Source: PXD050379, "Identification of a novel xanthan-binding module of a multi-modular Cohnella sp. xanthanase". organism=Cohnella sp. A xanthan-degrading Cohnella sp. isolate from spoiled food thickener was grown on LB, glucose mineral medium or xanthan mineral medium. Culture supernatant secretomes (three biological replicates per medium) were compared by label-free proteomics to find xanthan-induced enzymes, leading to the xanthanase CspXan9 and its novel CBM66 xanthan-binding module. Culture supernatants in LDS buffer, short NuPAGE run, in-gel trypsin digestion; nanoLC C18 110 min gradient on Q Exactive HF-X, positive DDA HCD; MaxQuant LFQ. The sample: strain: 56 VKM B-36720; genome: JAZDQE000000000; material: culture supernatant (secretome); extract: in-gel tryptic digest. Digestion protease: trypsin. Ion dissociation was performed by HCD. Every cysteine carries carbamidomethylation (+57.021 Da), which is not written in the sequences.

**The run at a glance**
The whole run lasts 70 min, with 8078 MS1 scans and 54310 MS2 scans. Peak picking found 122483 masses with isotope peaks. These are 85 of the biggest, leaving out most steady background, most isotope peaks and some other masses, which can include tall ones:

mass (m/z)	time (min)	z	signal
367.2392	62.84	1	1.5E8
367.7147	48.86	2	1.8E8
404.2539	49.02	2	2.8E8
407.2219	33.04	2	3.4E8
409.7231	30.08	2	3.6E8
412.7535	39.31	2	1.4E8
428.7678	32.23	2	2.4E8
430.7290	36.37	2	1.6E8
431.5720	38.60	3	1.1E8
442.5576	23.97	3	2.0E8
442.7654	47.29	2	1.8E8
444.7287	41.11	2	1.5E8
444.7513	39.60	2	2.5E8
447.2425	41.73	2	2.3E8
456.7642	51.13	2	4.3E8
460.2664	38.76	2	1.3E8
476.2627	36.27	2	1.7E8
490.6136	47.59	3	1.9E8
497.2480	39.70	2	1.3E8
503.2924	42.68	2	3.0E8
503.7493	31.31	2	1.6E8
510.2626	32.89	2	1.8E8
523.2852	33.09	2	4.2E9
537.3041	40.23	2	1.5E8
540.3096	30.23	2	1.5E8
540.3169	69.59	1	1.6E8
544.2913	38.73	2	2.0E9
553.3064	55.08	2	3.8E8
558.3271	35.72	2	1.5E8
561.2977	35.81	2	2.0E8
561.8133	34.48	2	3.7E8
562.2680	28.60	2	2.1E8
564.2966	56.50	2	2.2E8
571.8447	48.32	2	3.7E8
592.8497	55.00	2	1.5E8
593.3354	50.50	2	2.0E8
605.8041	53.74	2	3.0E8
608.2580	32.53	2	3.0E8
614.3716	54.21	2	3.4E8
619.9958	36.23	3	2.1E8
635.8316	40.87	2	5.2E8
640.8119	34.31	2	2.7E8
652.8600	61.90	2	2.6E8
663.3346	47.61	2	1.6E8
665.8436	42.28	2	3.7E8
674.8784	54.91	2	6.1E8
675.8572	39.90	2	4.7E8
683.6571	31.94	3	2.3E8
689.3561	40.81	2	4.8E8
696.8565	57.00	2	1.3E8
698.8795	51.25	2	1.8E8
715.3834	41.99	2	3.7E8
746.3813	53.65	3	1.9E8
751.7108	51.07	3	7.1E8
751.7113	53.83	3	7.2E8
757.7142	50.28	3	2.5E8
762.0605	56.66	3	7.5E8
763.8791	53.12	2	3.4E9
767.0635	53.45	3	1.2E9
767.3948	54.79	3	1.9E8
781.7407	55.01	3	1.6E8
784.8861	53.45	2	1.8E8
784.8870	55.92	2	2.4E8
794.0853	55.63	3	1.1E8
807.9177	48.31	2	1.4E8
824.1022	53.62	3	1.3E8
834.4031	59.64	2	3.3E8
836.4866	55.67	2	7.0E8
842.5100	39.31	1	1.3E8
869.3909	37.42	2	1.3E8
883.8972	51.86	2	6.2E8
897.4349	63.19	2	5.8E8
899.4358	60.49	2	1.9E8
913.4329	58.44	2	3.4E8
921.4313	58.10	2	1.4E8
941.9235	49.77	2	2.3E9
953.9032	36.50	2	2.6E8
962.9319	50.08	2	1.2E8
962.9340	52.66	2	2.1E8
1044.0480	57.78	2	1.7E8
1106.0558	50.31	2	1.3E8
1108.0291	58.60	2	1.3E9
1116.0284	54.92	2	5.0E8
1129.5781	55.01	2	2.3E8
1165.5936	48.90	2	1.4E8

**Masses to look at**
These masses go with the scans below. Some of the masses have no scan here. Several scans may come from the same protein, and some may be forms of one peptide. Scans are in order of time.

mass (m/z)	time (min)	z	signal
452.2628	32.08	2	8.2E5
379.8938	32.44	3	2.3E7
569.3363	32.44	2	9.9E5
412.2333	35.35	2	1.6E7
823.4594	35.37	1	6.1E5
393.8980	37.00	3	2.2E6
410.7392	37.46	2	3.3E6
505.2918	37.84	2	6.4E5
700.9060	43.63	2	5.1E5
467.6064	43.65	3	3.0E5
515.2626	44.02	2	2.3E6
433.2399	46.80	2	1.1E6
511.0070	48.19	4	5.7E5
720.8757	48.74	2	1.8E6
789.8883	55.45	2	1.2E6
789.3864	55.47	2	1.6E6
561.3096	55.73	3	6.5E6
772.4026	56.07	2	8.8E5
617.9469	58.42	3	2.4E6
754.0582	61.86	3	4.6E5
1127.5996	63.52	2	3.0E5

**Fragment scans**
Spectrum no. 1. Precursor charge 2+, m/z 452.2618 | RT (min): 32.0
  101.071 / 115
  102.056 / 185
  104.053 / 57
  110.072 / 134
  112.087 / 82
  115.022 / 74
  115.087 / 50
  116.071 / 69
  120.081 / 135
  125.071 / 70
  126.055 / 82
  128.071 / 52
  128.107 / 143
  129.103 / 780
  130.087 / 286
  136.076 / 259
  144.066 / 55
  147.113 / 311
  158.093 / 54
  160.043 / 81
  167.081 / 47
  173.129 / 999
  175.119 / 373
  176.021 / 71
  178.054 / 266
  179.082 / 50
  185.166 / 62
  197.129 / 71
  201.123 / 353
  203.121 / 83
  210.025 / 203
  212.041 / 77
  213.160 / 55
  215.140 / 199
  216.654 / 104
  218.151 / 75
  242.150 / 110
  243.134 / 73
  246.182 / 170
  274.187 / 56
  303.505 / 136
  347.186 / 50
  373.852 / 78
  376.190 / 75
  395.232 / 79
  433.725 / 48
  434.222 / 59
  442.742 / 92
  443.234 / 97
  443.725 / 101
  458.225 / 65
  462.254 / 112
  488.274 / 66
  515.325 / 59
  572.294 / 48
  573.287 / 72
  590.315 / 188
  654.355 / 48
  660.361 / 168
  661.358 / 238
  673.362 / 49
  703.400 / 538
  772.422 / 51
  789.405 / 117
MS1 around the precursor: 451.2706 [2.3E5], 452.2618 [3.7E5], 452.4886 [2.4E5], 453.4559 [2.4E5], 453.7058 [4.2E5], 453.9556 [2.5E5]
Labelled peaks: Q immonium at 101.071; y1-H2O at 129.103; y1-NH3 at 130.087; y1 at 147.113; a2 at 173.129; b2 at 201.123; y2 at 246.182; internal-IQTD at 458.225; y4 at 462.254; y5-NH3 at 573.287; y5 at 590.315; y6 at 703.400
Likeliest peptide: TVIQTDVK
Certainty: 0.90

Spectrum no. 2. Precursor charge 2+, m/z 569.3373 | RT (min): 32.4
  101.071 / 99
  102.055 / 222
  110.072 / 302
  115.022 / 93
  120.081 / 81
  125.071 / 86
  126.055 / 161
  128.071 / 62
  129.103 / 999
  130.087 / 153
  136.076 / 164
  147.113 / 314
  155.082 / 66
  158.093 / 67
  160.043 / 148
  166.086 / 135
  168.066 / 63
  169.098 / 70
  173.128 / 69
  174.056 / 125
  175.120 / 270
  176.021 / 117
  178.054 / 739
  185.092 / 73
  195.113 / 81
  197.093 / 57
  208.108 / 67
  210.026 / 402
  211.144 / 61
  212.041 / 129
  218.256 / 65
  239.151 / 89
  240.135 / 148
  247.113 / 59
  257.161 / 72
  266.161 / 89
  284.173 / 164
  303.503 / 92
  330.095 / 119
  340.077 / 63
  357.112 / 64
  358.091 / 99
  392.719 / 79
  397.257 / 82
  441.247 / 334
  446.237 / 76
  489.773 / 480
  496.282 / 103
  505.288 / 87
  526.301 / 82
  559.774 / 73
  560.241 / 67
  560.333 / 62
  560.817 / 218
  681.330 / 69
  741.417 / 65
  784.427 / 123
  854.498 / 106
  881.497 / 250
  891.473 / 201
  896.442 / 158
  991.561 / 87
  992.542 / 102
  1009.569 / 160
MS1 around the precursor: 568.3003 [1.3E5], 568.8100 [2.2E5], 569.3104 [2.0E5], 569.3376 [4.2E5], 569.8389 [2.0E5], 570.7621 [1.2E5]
Labelled peaks: Q immonium at 101.071; E immonium at 102.055; H immonium at 110.072; y1-H2O at 129.103; y1-NH3 at 130.087; y1 at 147.113; b2-H2O at 239.151; b2-NH3 at 240.135; b2 at 257.161; y2-H2O at 266.161; y2 at 284.173; y3 at 397.257; b8++ at 496.282; y8++ at 505.288; y4 at 526.301; parent-H2O++ at 560.333; parent-NH3++ at 560.817; b6 at 741.417; b7 at 854.498; b8 at 991.561; y8-NH3 at 992.542; y8 at 1009.569
Likeliest peptide: KQELIELHK
Certainty: 0.99

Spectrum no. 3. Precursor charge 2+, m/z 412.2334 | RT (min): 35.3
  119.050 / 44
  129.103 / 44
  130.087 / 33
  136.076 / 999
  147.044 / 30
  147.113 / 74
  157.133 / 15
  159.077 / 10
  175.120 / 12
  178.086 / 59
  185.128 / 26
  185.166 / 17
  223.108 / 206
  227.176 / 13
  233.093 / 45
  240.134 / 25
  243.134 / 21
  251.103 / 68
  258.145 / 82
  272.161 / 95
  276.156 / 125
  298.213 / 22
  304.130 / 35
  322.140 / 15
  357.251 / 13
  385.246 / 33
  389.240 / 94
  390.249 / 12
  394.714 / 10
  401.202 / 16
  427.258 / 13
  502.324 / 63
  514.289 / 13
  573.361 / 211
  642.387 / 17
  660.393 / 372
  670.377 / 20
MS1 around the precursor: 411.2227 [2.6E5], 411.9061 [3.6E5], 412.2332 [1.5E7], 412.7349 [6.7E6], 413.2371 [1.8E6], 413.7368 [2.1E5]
Labelled peaks: y1-H2O at 129.103; y1-NH3 at 130.087; Y immonium at 136.076; y1 at 147.113; internal-AL-CO at 157.133; internal-SA at 159.077; internal-AL at 185.128; a2 at 223.108; internal-LI at 227.176; b2-H2O at 233.093; internal-IE at 243.134; b2 at 251.103; y2-H2O at 258.145; internal-SAL at 272.161; y2 at 276.156; internal-ALI at 298.213; b3-H2O at 304.130; b3 at 322.140; internal-SALI at 385.246; y3 at 389.240; internal-ALIE at 427.258; y4 at 502.324; y5 at 573.361; y6-H2O at 642.387; y6 at 660.393
Likeliest peptide: YSALIEK
Certainty: 0.99

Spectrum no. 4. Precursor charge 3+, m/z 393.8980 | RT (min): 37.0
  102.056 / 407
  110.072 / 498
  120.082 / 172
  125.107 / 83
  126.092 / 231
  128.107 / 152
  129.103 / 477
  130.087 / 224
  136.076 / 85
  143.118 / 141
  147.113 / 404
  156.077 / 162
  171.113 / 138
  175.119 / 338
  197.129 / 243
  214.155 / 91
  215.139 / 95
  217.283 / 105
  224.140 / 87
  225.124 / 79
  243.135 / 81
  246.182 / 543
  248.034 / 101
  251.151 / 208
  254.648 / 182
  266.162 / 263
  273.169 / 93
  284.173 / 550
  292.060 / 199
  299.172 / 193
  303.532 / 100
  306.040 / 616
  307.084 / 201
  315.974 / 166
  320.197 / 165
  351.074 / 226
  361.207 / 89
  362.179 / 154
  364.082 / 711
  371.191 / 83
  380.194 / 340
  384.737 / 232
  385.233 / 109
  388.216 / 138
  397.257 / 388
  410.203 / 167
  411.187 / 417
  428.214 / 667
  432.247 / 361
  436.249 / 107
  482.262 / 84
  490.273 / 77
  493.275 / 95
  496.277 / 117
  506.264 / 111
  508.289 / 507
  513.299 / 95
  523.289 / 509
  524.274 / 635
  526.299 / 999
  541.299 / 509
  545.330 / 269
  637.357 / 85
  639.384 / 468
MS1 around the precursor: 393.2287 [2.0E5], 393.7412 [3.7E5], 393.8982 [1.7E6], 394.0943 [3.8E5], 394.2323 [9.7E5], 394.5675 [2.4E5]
Against scan 2, this peptide measures about 42.01 Da heavier. Recurring here: scan 2's y1, y2, y3 and y4. Shifted by that mass: that scan's b2 to 299.172.
Labelled peaks: E immonium at 102.056; H immonium at 110.072; y1-H2O at 129.103; y1-NH3 at 130.087; a1 at 143.118; y1 at 147.113; b1 at 171.113; internal-EL-CO at 215.139; internal-EL-H2O at 225.124; internal-EL at 243.135; internal-LH at 251.151; y4-H2O++ at 254.648; y2-H2O at 266.162; y2 at 284.173; b2 at 299.172; y5++ at 320.197; internal-QEL at 371.191; internal-ELH at 380.194; y3 at 397.257; b3-H2O at 410.203; b3-NH3 at 411.187; b3 at 428.214; internal-IELH at 493.275; y4-H2O at 508.289; b4-H2O at 523.289; b4-NH3 at 524.274; y4 at 526.299; b4 at 541.299; b5-NH3 at 637.357; y5 at 639.384
Likeliest peptide: (ac)-KQELIELHK
Certainty: 0.90

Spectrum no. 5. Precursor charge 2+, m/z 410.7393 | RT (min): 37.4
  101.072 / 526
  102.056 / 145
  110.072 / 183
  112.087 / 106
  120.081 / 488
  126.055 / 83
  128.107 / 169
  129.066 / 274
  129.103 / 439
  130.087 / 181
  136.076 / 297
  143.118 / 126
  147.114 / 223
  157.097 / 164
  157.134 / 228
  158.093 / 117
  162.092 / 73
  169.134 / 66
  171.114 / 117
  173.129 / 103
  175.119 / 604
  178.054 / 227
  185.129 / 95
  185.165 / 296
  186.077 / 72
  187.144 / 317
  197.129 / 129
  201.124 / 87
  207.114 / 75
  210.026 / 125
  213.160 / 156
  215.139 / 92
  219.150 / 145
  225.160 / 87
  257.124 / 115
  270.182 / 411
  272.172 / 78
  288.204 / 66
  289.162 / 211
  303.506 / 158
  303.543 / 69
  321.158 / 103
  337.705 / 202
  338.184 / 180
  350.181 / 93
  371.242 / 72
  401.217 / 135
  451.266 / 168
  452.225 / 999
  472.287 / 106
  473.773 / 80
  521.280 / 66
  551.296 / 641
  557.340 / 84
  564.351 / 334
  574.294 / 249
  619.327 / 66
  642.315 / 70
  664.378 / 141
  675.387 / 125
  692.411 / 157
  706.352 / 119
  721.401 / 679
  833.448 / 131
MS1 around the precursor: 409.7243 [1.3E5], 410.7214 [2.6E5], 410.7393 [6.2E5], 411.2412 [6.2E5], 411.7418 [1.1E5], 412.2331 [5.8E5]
Labelled peaks: R-NH3 immonium at 112.087; a2 at 129.103; Y immonium at 136.076; b2 at 157.097; y1-NH3 at 158.093; y1 at 175.119; b3 at 270.182; y3 at 289.162; y4 at 452.225; y5 at 551.296; y6 at 664.378; y7 at 721.401
Likeliest peptide: VGLVYGGR
Certainty: 0.99

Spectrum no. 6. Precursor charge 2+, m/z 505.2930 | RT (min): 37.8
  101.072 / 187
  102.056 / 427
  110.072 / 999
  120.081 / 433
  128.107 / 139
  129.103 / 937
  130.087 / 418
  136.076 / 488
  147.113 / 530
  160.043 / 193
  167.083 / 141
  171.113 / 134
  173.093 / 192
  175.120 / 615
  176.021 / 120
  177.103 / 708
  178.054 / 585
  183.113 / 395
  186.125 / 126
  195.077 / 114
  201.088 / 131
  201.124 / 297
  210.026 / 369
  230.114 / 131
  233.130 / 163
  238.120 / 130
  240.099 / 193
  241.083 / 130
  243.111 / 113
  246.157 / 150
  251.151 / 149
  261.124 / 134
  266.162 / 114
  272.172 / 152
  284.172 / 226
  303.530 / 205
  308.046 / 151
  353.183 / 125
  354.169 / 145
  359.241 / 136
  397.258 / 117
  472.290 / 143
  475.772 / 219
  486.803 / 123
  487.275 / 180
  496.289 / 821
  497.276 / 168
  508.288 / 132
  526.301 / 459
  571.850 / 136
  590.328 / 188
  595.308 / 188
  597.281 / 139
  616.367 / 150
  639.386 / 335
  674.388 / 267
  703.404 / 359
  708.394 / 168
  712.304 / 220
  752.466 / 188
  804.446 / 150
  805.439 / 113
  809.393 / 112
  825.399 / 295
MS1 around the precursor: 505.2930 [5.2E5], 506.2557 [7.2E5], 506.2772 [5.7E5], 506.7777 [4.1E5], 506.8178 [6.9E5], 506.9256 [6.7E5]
Against scan 2, the neutral mass is about 128.09 Da lighter. The peaks in common include that scan's y1, y2, y3 and y4.
Labelled peaks: a1 at 101.072; E immonium at 102.056; H immonium at 110.072; y1-H2O at 129.103; y1-NH3 at 130.087; y1 at 147.113; a2 at 230.114; b2-H2O at 240.099; b2-NH3 at 241.083; y2-H2O at 266.162; y2 at 284.172; b3-H2O at 353.183; b3-NH3 at 354.169; y3 at 397.258; parent-H2O++ at 496.289; y4-H2O at 508.288; y4 at 526.301; b5-H2O at 595.308; y5 at 639.386; b6-H2O at 708.394; y6 at 752.466
Likeliest peptide: QELIELHK
Certainty: 0.90

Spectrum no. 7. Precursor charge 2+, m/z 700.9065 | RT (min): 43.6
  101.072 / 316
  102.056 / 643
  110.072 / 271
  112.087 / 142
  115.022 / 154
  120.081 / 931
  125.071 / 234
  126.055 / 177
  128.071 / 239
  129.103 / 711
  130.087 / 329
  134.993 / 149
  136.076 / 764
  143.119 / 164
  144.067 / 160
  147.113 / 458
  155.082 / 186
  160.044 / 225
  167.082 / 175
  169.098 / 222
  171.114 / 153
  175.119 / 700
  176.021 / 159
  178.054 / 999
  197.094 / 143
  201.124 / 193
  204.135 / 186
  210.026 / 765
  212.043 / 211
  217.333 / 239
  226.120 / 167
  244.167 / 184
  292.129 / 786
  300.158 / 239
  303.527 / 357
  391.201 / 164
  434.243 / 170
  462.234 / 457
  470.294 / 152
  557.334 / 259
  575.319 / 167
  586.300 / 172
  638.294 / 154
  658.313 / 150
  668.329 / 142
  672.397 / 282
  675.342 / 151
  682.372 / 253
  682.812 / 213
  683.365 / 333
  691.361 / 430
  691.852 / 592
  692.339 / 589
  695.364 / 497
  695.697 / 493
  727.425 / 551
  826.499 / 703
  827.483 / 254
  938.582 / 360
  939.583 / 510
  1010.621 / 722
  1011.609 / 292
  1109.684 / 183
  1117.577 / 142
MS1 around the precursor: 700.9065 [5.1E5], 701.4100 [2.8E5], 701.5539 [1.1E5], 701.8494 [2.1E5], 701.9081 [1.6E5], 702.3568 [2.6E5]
Labelled peaks: R-NH3 immonium at 112.087; F immonium at 120.081; y1-H2O at 129.103; y1-NH3 at 130.087; y1 at 147.113; y2 at 204.135; b3 at 292.129; b4 at 391.201; a5 at 434.243; b5 at 462.234; y9++ at 470.294; b6 at 575.319; y7 at 727.425; y8 at 826.499; y9 at 939.583; y10 at 1010.621; y11 at 1109.684
Likeliest peptide: SGFVAIVGRPNVGK
Certainty: 0.99

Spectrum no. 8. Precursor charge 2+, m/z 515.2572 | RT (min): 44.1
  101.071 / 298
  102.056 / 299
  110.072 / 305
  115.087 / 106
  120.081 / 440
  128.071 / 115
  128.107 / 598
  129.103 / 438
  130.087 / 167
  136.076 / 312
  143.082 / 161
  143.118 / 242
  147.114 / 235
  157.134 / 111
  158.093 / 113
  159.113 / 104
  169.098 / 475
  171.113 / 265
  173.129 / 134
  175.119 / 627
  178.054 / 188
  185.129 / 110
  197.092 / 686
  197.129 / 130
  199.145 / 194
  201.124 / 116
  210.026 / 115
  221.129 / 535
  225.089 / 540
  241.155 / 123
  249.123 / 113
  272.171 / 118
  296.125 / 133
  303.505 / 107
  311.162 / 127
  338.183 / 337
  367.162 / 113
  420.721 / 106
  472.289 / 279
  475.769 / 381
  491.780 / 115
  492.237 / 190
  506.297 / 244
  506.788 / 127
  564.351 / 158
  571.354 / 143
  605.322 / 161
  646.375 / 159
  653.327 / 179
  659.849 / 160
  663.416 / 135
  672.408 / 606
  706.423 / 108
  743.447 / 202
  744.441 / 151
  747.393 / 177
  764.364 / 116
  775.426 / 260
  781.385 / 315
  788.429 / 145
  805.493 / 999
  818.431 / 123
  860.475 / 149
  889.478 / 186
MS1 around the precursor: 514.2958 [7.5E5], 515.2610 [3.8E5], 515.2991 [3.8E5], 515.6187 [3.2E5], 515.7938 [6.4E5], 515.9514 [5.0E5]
Labelled peaks: Q immonium at 101.071; F immonium at 120.081; Y immonium at 136.076; y1-NH3 at 158.093; y1 at 175.119; a2 at 221.129; b2 at 249.123; y2 at 338.183; y5 at 653.327; y6-NH3 at 764.364; y6 at 781.385
Likeliest peptide: TFQLSDYR
Certainty: 0.60

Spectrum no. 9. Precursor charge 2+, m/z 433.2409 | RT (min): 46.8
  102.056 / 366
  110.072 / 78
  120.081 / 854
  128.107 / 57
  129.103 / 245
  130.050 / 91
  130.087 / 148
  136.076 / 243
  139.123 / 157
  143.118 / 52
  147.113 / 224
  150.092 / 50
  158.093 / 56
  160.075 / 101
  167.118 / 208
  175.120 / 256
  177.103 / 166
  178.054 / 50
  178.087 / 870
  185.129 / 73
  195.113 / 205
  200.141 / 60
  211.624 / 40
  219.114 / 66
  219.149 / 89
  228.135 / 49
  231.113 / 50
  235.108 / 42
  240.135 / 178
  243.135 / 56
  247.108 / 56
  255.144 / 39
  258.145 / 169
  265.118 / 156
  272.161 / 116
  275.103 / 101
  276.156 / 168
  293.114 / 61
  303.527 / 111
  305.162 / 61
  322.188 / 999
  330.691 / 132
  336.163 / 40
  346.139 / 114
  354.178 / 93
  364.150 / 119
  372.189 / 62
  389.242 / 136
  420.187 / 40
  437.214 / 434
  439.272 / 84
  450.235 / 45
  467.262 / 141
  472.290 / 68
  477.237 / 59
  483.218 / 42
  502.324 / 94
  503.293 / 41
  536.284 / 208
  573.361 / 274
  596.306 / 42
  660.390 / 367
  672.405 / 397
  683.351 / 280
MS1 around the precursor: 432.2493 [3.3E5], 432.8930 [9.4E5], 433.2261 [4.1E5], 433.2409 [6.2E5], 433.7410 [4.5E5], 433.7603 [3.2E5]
Compared with scan 3, this peptide measures about 42.01 Da heavier. Shared peaks include scan 3's y1, y2, y3, y4, y5 and y6. Shifted by that mass: that scan's b2 to 293.114, b3 to 364.150.
Labelled peaks: E immonium at 102.056; y1-H2O at 129.103; y1-NH3 at 130.087; Y immonium at 136.076; y1 at 147.113; a1 at 178.087; internal-AL at 185.129; internal-IE at 243.135; y2-H2O at 258.145; a2 at 265.118; internal-SAL at 272.161; b2-H2O at 275.103; y2 at 276.156; b2 at 293.114; y6-NH3++ at 322.188; b3-H2O at 346.139; b3 at 364.150; y3 at 389.242; b4 at 477.237; y4 at 502.324; y5 at 573.361; y6 at 660.390
Likeliest peptide: (ac)-YSALIEK
Certainty: 0.85

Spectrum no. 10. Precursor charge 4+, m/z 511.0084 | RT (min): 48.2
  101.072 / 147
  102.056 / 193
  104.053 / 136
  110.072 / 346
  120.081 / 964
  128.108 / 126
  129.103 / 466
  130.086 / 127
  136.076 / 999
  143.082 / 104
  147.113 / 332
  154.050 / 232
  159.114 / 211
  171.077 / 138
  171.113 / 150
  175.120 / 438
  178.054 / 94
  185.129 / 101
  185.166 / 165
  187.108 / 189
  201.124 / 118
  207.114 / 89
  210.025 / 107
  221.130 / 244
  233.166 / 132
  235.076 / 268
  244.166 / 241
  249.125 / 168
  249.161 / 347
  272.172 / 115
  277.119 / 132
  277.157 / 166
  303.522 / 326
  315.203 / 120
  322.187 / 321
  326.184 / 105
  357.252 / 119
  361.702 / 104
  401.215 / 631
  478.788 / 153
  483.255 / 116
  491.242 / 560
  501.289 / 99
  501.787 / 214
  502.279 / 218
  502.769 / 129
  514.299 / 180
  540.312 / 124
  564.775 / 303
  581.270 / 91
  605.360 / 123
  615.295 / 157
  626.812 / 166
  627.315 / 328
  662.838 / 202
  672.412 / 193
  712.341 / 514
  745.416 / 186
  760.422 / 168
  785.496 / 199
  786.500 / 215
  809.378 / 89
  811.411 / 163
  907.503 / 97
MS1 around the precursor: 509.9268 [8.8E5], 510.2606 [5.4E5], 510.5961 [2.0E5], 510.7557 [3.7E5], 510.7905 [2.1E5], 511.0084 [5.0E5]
Labelled peaks: E immonium at 102.056; H immonium at 110.072; F immonium at 120.081; y1 at 175.120; b2 at 185.129; b3 at 322.187; y5++ at 326.184; y6++ at 361.702; y3 at 401.215; y9++ at 491.242; y4 at 514.299; y10++ at 564.775; y11++ at 615.295; b7 at 712.341; b8 at 811.411
Likeliest peptide: ALHFGADVTFGSDAHIPER at M+1
Certainty: 0.99

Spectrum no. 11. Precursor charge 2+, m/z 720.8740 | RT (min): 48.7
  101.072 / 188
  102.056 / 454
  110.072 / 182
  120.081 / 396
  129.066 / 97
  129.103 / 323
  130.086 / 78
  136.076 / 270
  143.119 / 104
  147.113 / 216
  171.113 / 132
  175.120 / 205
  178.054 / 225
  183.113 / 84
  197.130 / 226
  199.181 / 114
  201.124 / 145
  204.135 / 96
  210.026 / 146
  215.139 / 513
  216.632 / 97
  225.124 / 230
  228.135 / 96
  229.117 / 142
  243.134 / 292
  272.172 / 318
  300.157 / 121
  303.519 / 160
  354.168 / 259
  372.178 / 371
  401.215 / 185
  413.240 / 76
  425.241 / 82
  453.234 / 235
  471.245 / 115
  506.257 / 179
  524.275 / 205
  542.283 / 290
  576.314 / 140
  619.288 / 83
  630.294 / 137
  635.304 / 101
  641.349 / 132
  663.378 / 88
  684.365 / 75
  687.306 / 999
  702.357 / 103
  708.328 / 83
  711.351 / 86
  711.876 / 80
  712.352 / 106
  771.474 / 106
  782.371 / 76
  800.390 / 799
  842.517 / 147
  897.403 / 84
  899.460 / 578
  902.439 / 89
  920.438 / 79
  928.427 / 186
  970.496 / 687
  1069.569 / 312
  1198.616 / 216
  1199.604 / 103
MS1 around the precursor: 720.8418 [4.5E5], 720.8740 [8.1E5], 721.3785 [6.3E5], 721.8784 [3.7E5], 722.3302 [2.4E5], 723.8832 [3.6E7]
Labelled peaks: a1 at 102.056; internal-VA-CO at 143.119; internal-VA at 171.113; y1 at 175.120; internal-EV-CO at 201.124; a2 at 215.139; b2-H2O at 225.124; internal-EV at 229.117; b2 at 243.134; y2 at 272.172; internal-EVA at 300.157; b3-H2O at 354.168; b3 at 372.178; y3 at 401.215; internal-IEVA at 413.240; b4-H2O at 453.234; b4 at 471.245; b5-H2O at 524.275; b5 at 542.283; b6 at 641.349; y6 at 687.306; parent-NH3++ at 712.352; y7 at 800.390; y8 at 899.460; y9 at 970.496; y10 at 1069.569; y11 at 1198.616
Likeliest peptide: EIEVAVLGNDEPR
Certainty: 0.99

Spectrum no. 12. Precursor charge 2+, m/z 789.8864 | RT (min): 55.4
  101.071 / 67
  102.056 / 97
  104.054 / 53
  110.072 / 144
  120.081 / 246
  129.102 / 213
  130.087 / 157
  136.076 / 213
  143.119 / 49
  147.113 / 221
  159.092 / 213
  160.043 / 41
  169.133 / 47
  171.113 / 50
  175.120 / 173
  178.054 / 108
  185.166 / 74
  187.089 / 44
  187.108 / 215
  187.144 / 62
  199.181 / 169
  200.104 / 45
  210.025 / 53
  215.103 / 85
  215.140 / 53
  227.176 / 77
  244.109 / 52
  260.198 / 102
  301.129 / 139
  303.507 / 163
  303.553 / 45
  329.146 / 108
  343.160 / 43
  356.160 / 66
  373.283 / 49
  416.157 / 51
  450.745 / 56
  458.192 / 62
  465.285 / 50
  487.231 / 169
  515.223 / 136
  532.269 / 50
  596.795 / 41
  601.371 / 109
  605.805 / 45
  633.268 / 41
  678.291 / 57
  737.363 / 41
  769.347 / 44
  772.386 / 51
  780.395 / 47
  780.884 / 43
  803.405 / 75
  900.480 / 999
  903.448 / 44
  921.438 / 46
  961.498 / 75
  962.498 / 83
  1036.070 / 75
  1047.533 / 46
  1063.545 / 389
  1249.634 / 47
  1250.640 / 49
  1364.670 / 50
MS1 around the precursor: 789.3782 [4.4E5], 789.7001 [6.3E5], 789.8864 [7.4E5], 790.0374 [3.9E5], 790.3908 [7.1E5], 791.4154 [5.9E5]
Labelled peaks: E immonium at 102.056; Y immonium at 136.076; W immonium at 159.092; y1 at 175.120; a2 at 187.108; internal-IL-CO at 199.181; b2 at 215.103; internal-IL at 227.176; internal-GW at 244.109; internal-GGW at 301.129; b4 at 329.146; y8++ at 450.745; a5 at 487.231; b5 at 515.223; y5 at 601.371; b6 at 678.291; y8 at 900.480; y9 at 1063.545; y10 at 1249.634; y10 13C at 1250.640
Likeliest peptide: DVGGWYPSDAILER at M+1
Certainty: 0.90

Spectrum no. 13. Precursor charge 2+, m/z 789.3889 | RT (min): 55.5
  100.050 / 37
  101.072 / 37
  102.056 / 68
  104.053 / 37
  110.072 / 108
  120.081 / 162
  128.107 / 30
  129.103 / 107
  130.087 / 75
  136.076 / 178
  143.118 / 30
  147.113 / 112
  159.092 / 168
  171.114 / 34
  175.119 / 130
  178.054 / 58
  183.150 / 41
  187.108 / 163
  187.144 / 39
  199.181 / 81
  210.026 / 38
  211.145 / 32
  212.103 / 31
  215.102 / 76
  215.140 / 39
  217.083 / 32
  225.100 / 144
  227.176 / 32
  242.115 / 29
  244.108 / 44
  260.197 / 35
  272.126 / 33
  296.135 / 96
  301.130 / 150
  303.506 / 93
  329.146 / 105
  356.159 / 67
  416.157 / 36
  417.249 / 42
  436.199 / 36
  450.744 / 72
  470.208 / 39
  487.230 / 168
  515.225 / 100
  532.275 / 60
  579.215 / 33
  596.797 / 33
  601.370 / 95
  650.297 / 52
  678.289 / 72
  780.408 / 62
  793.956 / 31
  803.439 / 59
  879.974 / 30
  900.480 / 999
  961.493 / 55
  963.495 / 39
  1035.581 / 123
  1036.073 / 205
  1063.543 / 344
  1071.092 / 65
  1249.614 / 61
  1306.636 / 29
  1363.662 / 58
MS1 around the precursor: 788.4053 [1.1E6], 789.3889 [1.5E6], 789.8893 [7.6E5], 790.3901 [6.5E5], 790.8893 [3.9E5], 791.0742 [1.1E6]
Labelled peaks: E immonium at 102.056; Y immonium at 136.076; W immonium at 159.092; y1 at 175.119; a2 at 187.108; internal-IL-CO at 199.181; b2 at 215.102; internal-IL at 227.176; internal-GW at 244.108; b3 at 272.126; internal-GGW at 301.130; b4 at 329.146; y3 at 417.249; y8++ at 450.744; a5 at 487.230; b5 at 515.225; y9++ at 532.275; y5 at 601.370; a6 at 650.297; b6 at 678.289; y7 at 803.439; y8 at 900.480; y9 at 1063.543; y10 at 1249.614; y11 at 1306.636; y12 at 1363.662
Likeliest peptide: DVGGWYPSDAILER
Certainty: 0.99

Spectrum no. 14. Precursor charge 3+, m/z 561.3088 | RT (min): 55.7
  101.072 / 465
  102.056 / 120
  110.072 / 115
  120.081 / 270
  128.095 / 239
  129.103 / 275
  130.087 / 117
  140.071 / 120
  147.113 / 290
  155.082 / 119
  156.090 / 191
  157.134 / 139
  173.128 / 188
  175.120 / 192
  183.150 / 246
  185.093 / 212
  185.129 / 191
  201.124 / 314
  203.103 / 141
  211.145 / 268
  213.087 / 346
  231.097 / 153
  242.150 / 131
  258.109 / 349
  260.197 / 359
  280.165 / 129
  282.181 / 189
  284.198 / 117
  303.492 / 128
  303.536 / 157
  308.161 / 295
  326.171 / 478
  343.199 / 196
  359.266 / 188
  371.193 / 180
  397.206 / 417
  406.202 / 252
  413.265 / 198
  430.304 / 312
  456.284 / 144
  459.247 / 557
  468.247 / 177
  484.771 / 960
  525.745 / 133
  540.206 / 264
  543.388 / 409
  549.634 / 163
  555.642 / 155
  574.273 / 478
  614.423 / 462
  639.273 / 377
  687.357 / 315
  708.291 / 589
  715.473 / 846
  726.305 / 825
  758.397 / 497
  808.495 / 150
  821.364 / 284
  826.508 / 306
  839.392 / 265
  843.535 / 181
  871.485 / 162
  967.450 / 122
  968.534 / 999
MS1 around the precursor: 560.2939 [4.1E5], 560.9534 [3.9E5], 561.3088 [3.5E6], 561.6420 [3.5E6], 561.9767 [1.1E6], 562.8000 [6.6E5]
Labelled peaks: Q immonium at 101.072; E immonium at 102.056; H immonium at 110.072; y1-H2O at 129.103; y1-NH3 at 130.087; y1 at 147.113; y2 at 260.197; internal-LAV at 284.198; internal-LQT at 343.199; y3 at 359.266; y8-H2O++ at 413.265; y4 at 430.304; b10-H2O++ at 525.745; b5 at 540.206; y5 at 543.388; y6 at 614.423; b6 at 639.273; b7-H2O at 708.291; y7 at 715.473; b7 at 726.305; y8-NH3 at 826.508; b8 at 839.392; y8 at 843.535; b9 at 967.450
Likeliest peptide: SGEHEVSLQTALAVLK
Certainty: 0.99

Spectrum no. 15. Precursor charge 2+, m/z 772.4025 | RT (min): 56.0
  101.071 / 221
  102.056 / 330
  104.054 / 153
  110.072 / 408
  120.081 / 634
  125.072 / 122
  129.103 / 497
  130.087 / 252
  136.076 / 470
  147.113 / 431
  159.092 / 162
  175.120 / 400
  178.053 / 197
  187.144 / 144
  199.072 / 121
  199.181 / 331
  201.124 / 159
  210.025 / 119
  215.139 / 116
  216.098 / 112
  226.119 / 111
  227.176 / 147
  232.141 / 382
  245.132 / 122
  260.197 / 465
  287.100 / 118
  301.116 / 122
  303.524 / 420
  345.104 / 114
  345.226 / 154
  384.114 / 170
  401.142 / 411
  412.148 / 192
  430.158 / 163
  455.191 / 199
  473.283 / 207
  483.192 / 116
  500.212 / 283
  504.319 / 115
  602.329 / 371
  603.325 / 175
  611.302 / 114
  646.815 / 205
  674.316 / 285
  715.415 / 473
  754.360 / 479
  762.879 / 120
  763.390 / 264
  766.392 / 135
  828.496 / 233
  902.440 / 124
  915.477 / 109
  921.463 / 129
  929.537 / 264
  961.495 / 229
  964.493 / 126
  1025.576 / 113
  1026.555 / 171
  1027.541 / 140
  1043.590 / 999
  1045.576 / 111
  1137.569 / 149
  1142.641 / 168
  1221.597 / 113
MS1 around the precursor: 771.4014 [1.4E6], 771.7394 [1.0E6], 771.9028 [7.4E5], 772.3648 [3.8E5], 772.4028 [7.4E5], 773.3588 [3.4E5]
Labelled peaks: Q immonium at 101.071; E immonium at 102.056; y1 at 175.120; y2 at 232.141; b3 at 287.100; y3 at 345.226; b4-NH3 at 384.114; b4 at 401.142; y4 at 473.283; b5-NH3 at 483.192; b5 at 500.212; y5 at 602.329; y6 at 715.415; parent-NH3++ at 763.390; y7 at 828.496; y8 at 929.537; y9-H2O at 1025.576; y9-NH3 at 1026.555; y9 at 1043.590
Likeliest peptide: DGNNVNTLLEQIGR at M+1
Certainty: 0.99

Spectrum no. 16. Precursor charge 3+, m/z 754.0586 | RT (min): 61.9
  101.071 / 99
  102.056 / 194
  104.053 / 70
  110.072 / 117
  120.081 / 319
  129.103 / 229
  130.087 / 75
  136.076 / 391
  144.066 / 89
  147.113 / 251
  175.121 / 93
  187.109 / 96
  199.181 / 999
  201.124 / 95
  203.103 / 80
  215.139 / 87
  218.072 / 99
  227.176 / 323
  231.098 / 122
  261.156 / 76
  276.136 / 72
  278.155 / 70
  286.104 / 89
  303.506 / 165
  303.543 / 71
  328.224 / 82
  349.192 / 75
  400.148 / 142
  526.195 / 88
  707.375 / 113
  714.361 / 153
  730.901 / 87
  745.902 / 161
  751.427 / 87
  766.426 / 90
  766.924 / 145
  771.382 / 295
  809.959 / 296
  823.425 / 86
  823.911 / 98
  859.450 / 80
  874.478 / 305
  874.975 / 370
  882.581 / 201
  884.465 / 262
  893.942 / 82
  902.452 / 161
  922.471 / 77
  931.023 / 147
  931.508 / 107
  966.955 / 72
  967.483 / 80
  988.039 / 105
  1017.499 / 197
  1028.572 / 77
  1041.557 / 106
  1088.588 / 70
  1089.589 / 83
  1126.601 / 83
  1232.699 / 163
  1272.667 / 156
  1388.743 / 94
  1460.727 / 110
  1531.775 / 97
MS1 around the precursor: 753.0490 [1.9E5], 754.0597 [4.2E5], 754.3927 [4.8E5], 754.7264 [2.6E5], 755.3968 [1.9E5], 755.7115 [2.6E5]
Labelled peaks: no assignments
Likeliest peptide: no confident match

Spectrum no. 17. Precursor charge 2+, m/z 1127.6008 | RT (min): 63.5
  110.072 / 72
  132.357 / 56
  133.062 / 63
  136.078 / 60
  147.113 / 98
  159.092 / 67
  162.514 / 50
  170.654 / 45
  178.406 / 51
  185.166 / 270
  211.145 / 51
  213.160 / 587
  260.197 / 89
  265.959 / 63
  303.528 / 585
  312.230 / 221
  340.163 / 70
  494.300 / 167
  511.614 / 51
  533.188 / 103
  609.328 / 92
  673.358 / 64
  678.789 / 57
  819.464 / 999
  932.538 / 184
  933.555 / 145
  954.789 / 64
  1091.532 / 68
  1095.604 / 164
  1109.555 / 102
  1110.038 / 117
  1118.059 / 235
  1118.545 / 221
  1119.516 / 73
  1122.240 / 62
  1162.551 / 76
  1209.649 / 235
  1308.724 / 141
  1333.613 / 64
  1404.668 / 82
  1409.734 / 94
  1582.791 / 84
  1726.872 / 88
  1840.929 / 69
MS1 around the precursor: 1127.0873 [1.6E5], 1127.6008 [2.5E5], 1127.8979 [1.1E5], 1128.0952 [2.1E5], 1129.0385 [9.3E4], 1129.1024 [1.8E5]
Labelled peaks: Y immonium at 136.078; y1 at 147.113; a2 at 185.166; internal-LP at 211.145; b2 at 213.160; y2 at 260.197; b3 at 312.230; y4 at 494.300; y5 at 609.328; internal-PLDSFL at 673.358; y7 at 819.464; y8 at 932.538; y9 at 1095.604; y10 at 1209.649; y11 at 1308.724
Likeliest peptide: VIVTDGSGDTVNYLPLDSFLK at M+1
Certainty: 0.99

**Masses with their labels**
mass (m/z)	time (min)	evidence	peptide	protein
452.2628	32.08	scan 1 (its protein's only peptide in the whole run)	TVIQTDVK	hflK (rests on one peptide)
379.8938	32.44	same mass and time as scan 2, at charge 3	KQELIELHK	rpsO
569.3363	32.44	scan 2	KQELIELHK	rpsO
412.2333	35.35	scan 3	YSALIEK	rpsO
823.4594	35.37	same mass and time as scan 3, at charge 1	YSALIEK	rpsO
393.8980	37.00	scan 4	(ac)-KQELIELHK	rpsO
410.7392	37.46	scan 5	VGLVYGGR	ddl
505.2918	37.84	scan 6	QELIELHK	rpsO
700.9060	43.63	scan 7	SGFVAIVGRPNVGK	era
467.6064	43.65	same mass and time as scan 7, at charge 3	SGFVAIVGRPNVGK	era
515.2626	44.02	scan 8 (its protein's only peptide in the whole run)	TFQLSDYR (uncertain)	GNAT family N-acetyltransferase (A0ABT6TN63), if the peptide is right (rests on one peptide)
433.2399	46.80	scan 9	(ac)-YSALIEK	rpsO
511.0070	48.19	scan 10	ALHFGADVTFGSDAHIPER at M+1	Histidinol-phosphatase (A0ABT6TC10)
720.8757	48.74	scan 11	EIEVAVLGNDEPR	ddl
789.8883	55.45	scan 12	DVGGWYPSDAILER at M+1	Histidinol-phosphatase (A0ABT6TC10)
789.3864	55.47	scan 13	DVGGWYPSDAILER	Histidinol-phosphatase (A0ABT6TC10)
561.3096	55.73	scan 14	SGEHEVSLQTALAVLK	ddl
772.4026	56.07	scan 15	DGNNVNTLLEQIGR at M+1	era
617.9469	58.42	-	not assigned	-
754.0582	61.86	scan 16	not assigned	-
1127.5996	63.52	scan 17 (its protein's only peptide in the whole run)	VIVTDGSGDTVNYLPLDSFLK at M+1	hflK (rests on one peptide)

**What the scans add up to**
- Scans 1 and 17: 2 peptides of Protein HflK (hflK, A0ABT6TRF5, Cohnella hashimotonis). These scans cover residues 173-180 and 304-324 of its 349 residues.
- Scans 2, 3, 4, 6 and 9: 3 peptides of Small ribosomal subunit protein uS15 (rpsO, A0ABT6TJP5, Cohnella hashimotonis). These scans cover residues 8-16 and 78-84 of its 89 residues.
- Scans 5, 11 and 14: 3 peptides of D-alanine--D-alanine ligase (ddl, A0ABT6TN48, Cohnella hashimotonis). These scans cover residues 9-32 and 239-251 of its 375 residues.
- Scans 7 and 15: 2 peptides of GTPase Era (era, A0ABT6TL13, Cohnella hashimotonis). These scans cover residues 10-23 and 159-172 of its 301 residues.
- Scans 10, 12 and 13: 2 peptides of Histidinol-phosphatase (KB449_05300, A0ABT6TC10, Cohnella hashimotonis). These scans cover residues 206-238 of its 271 residues.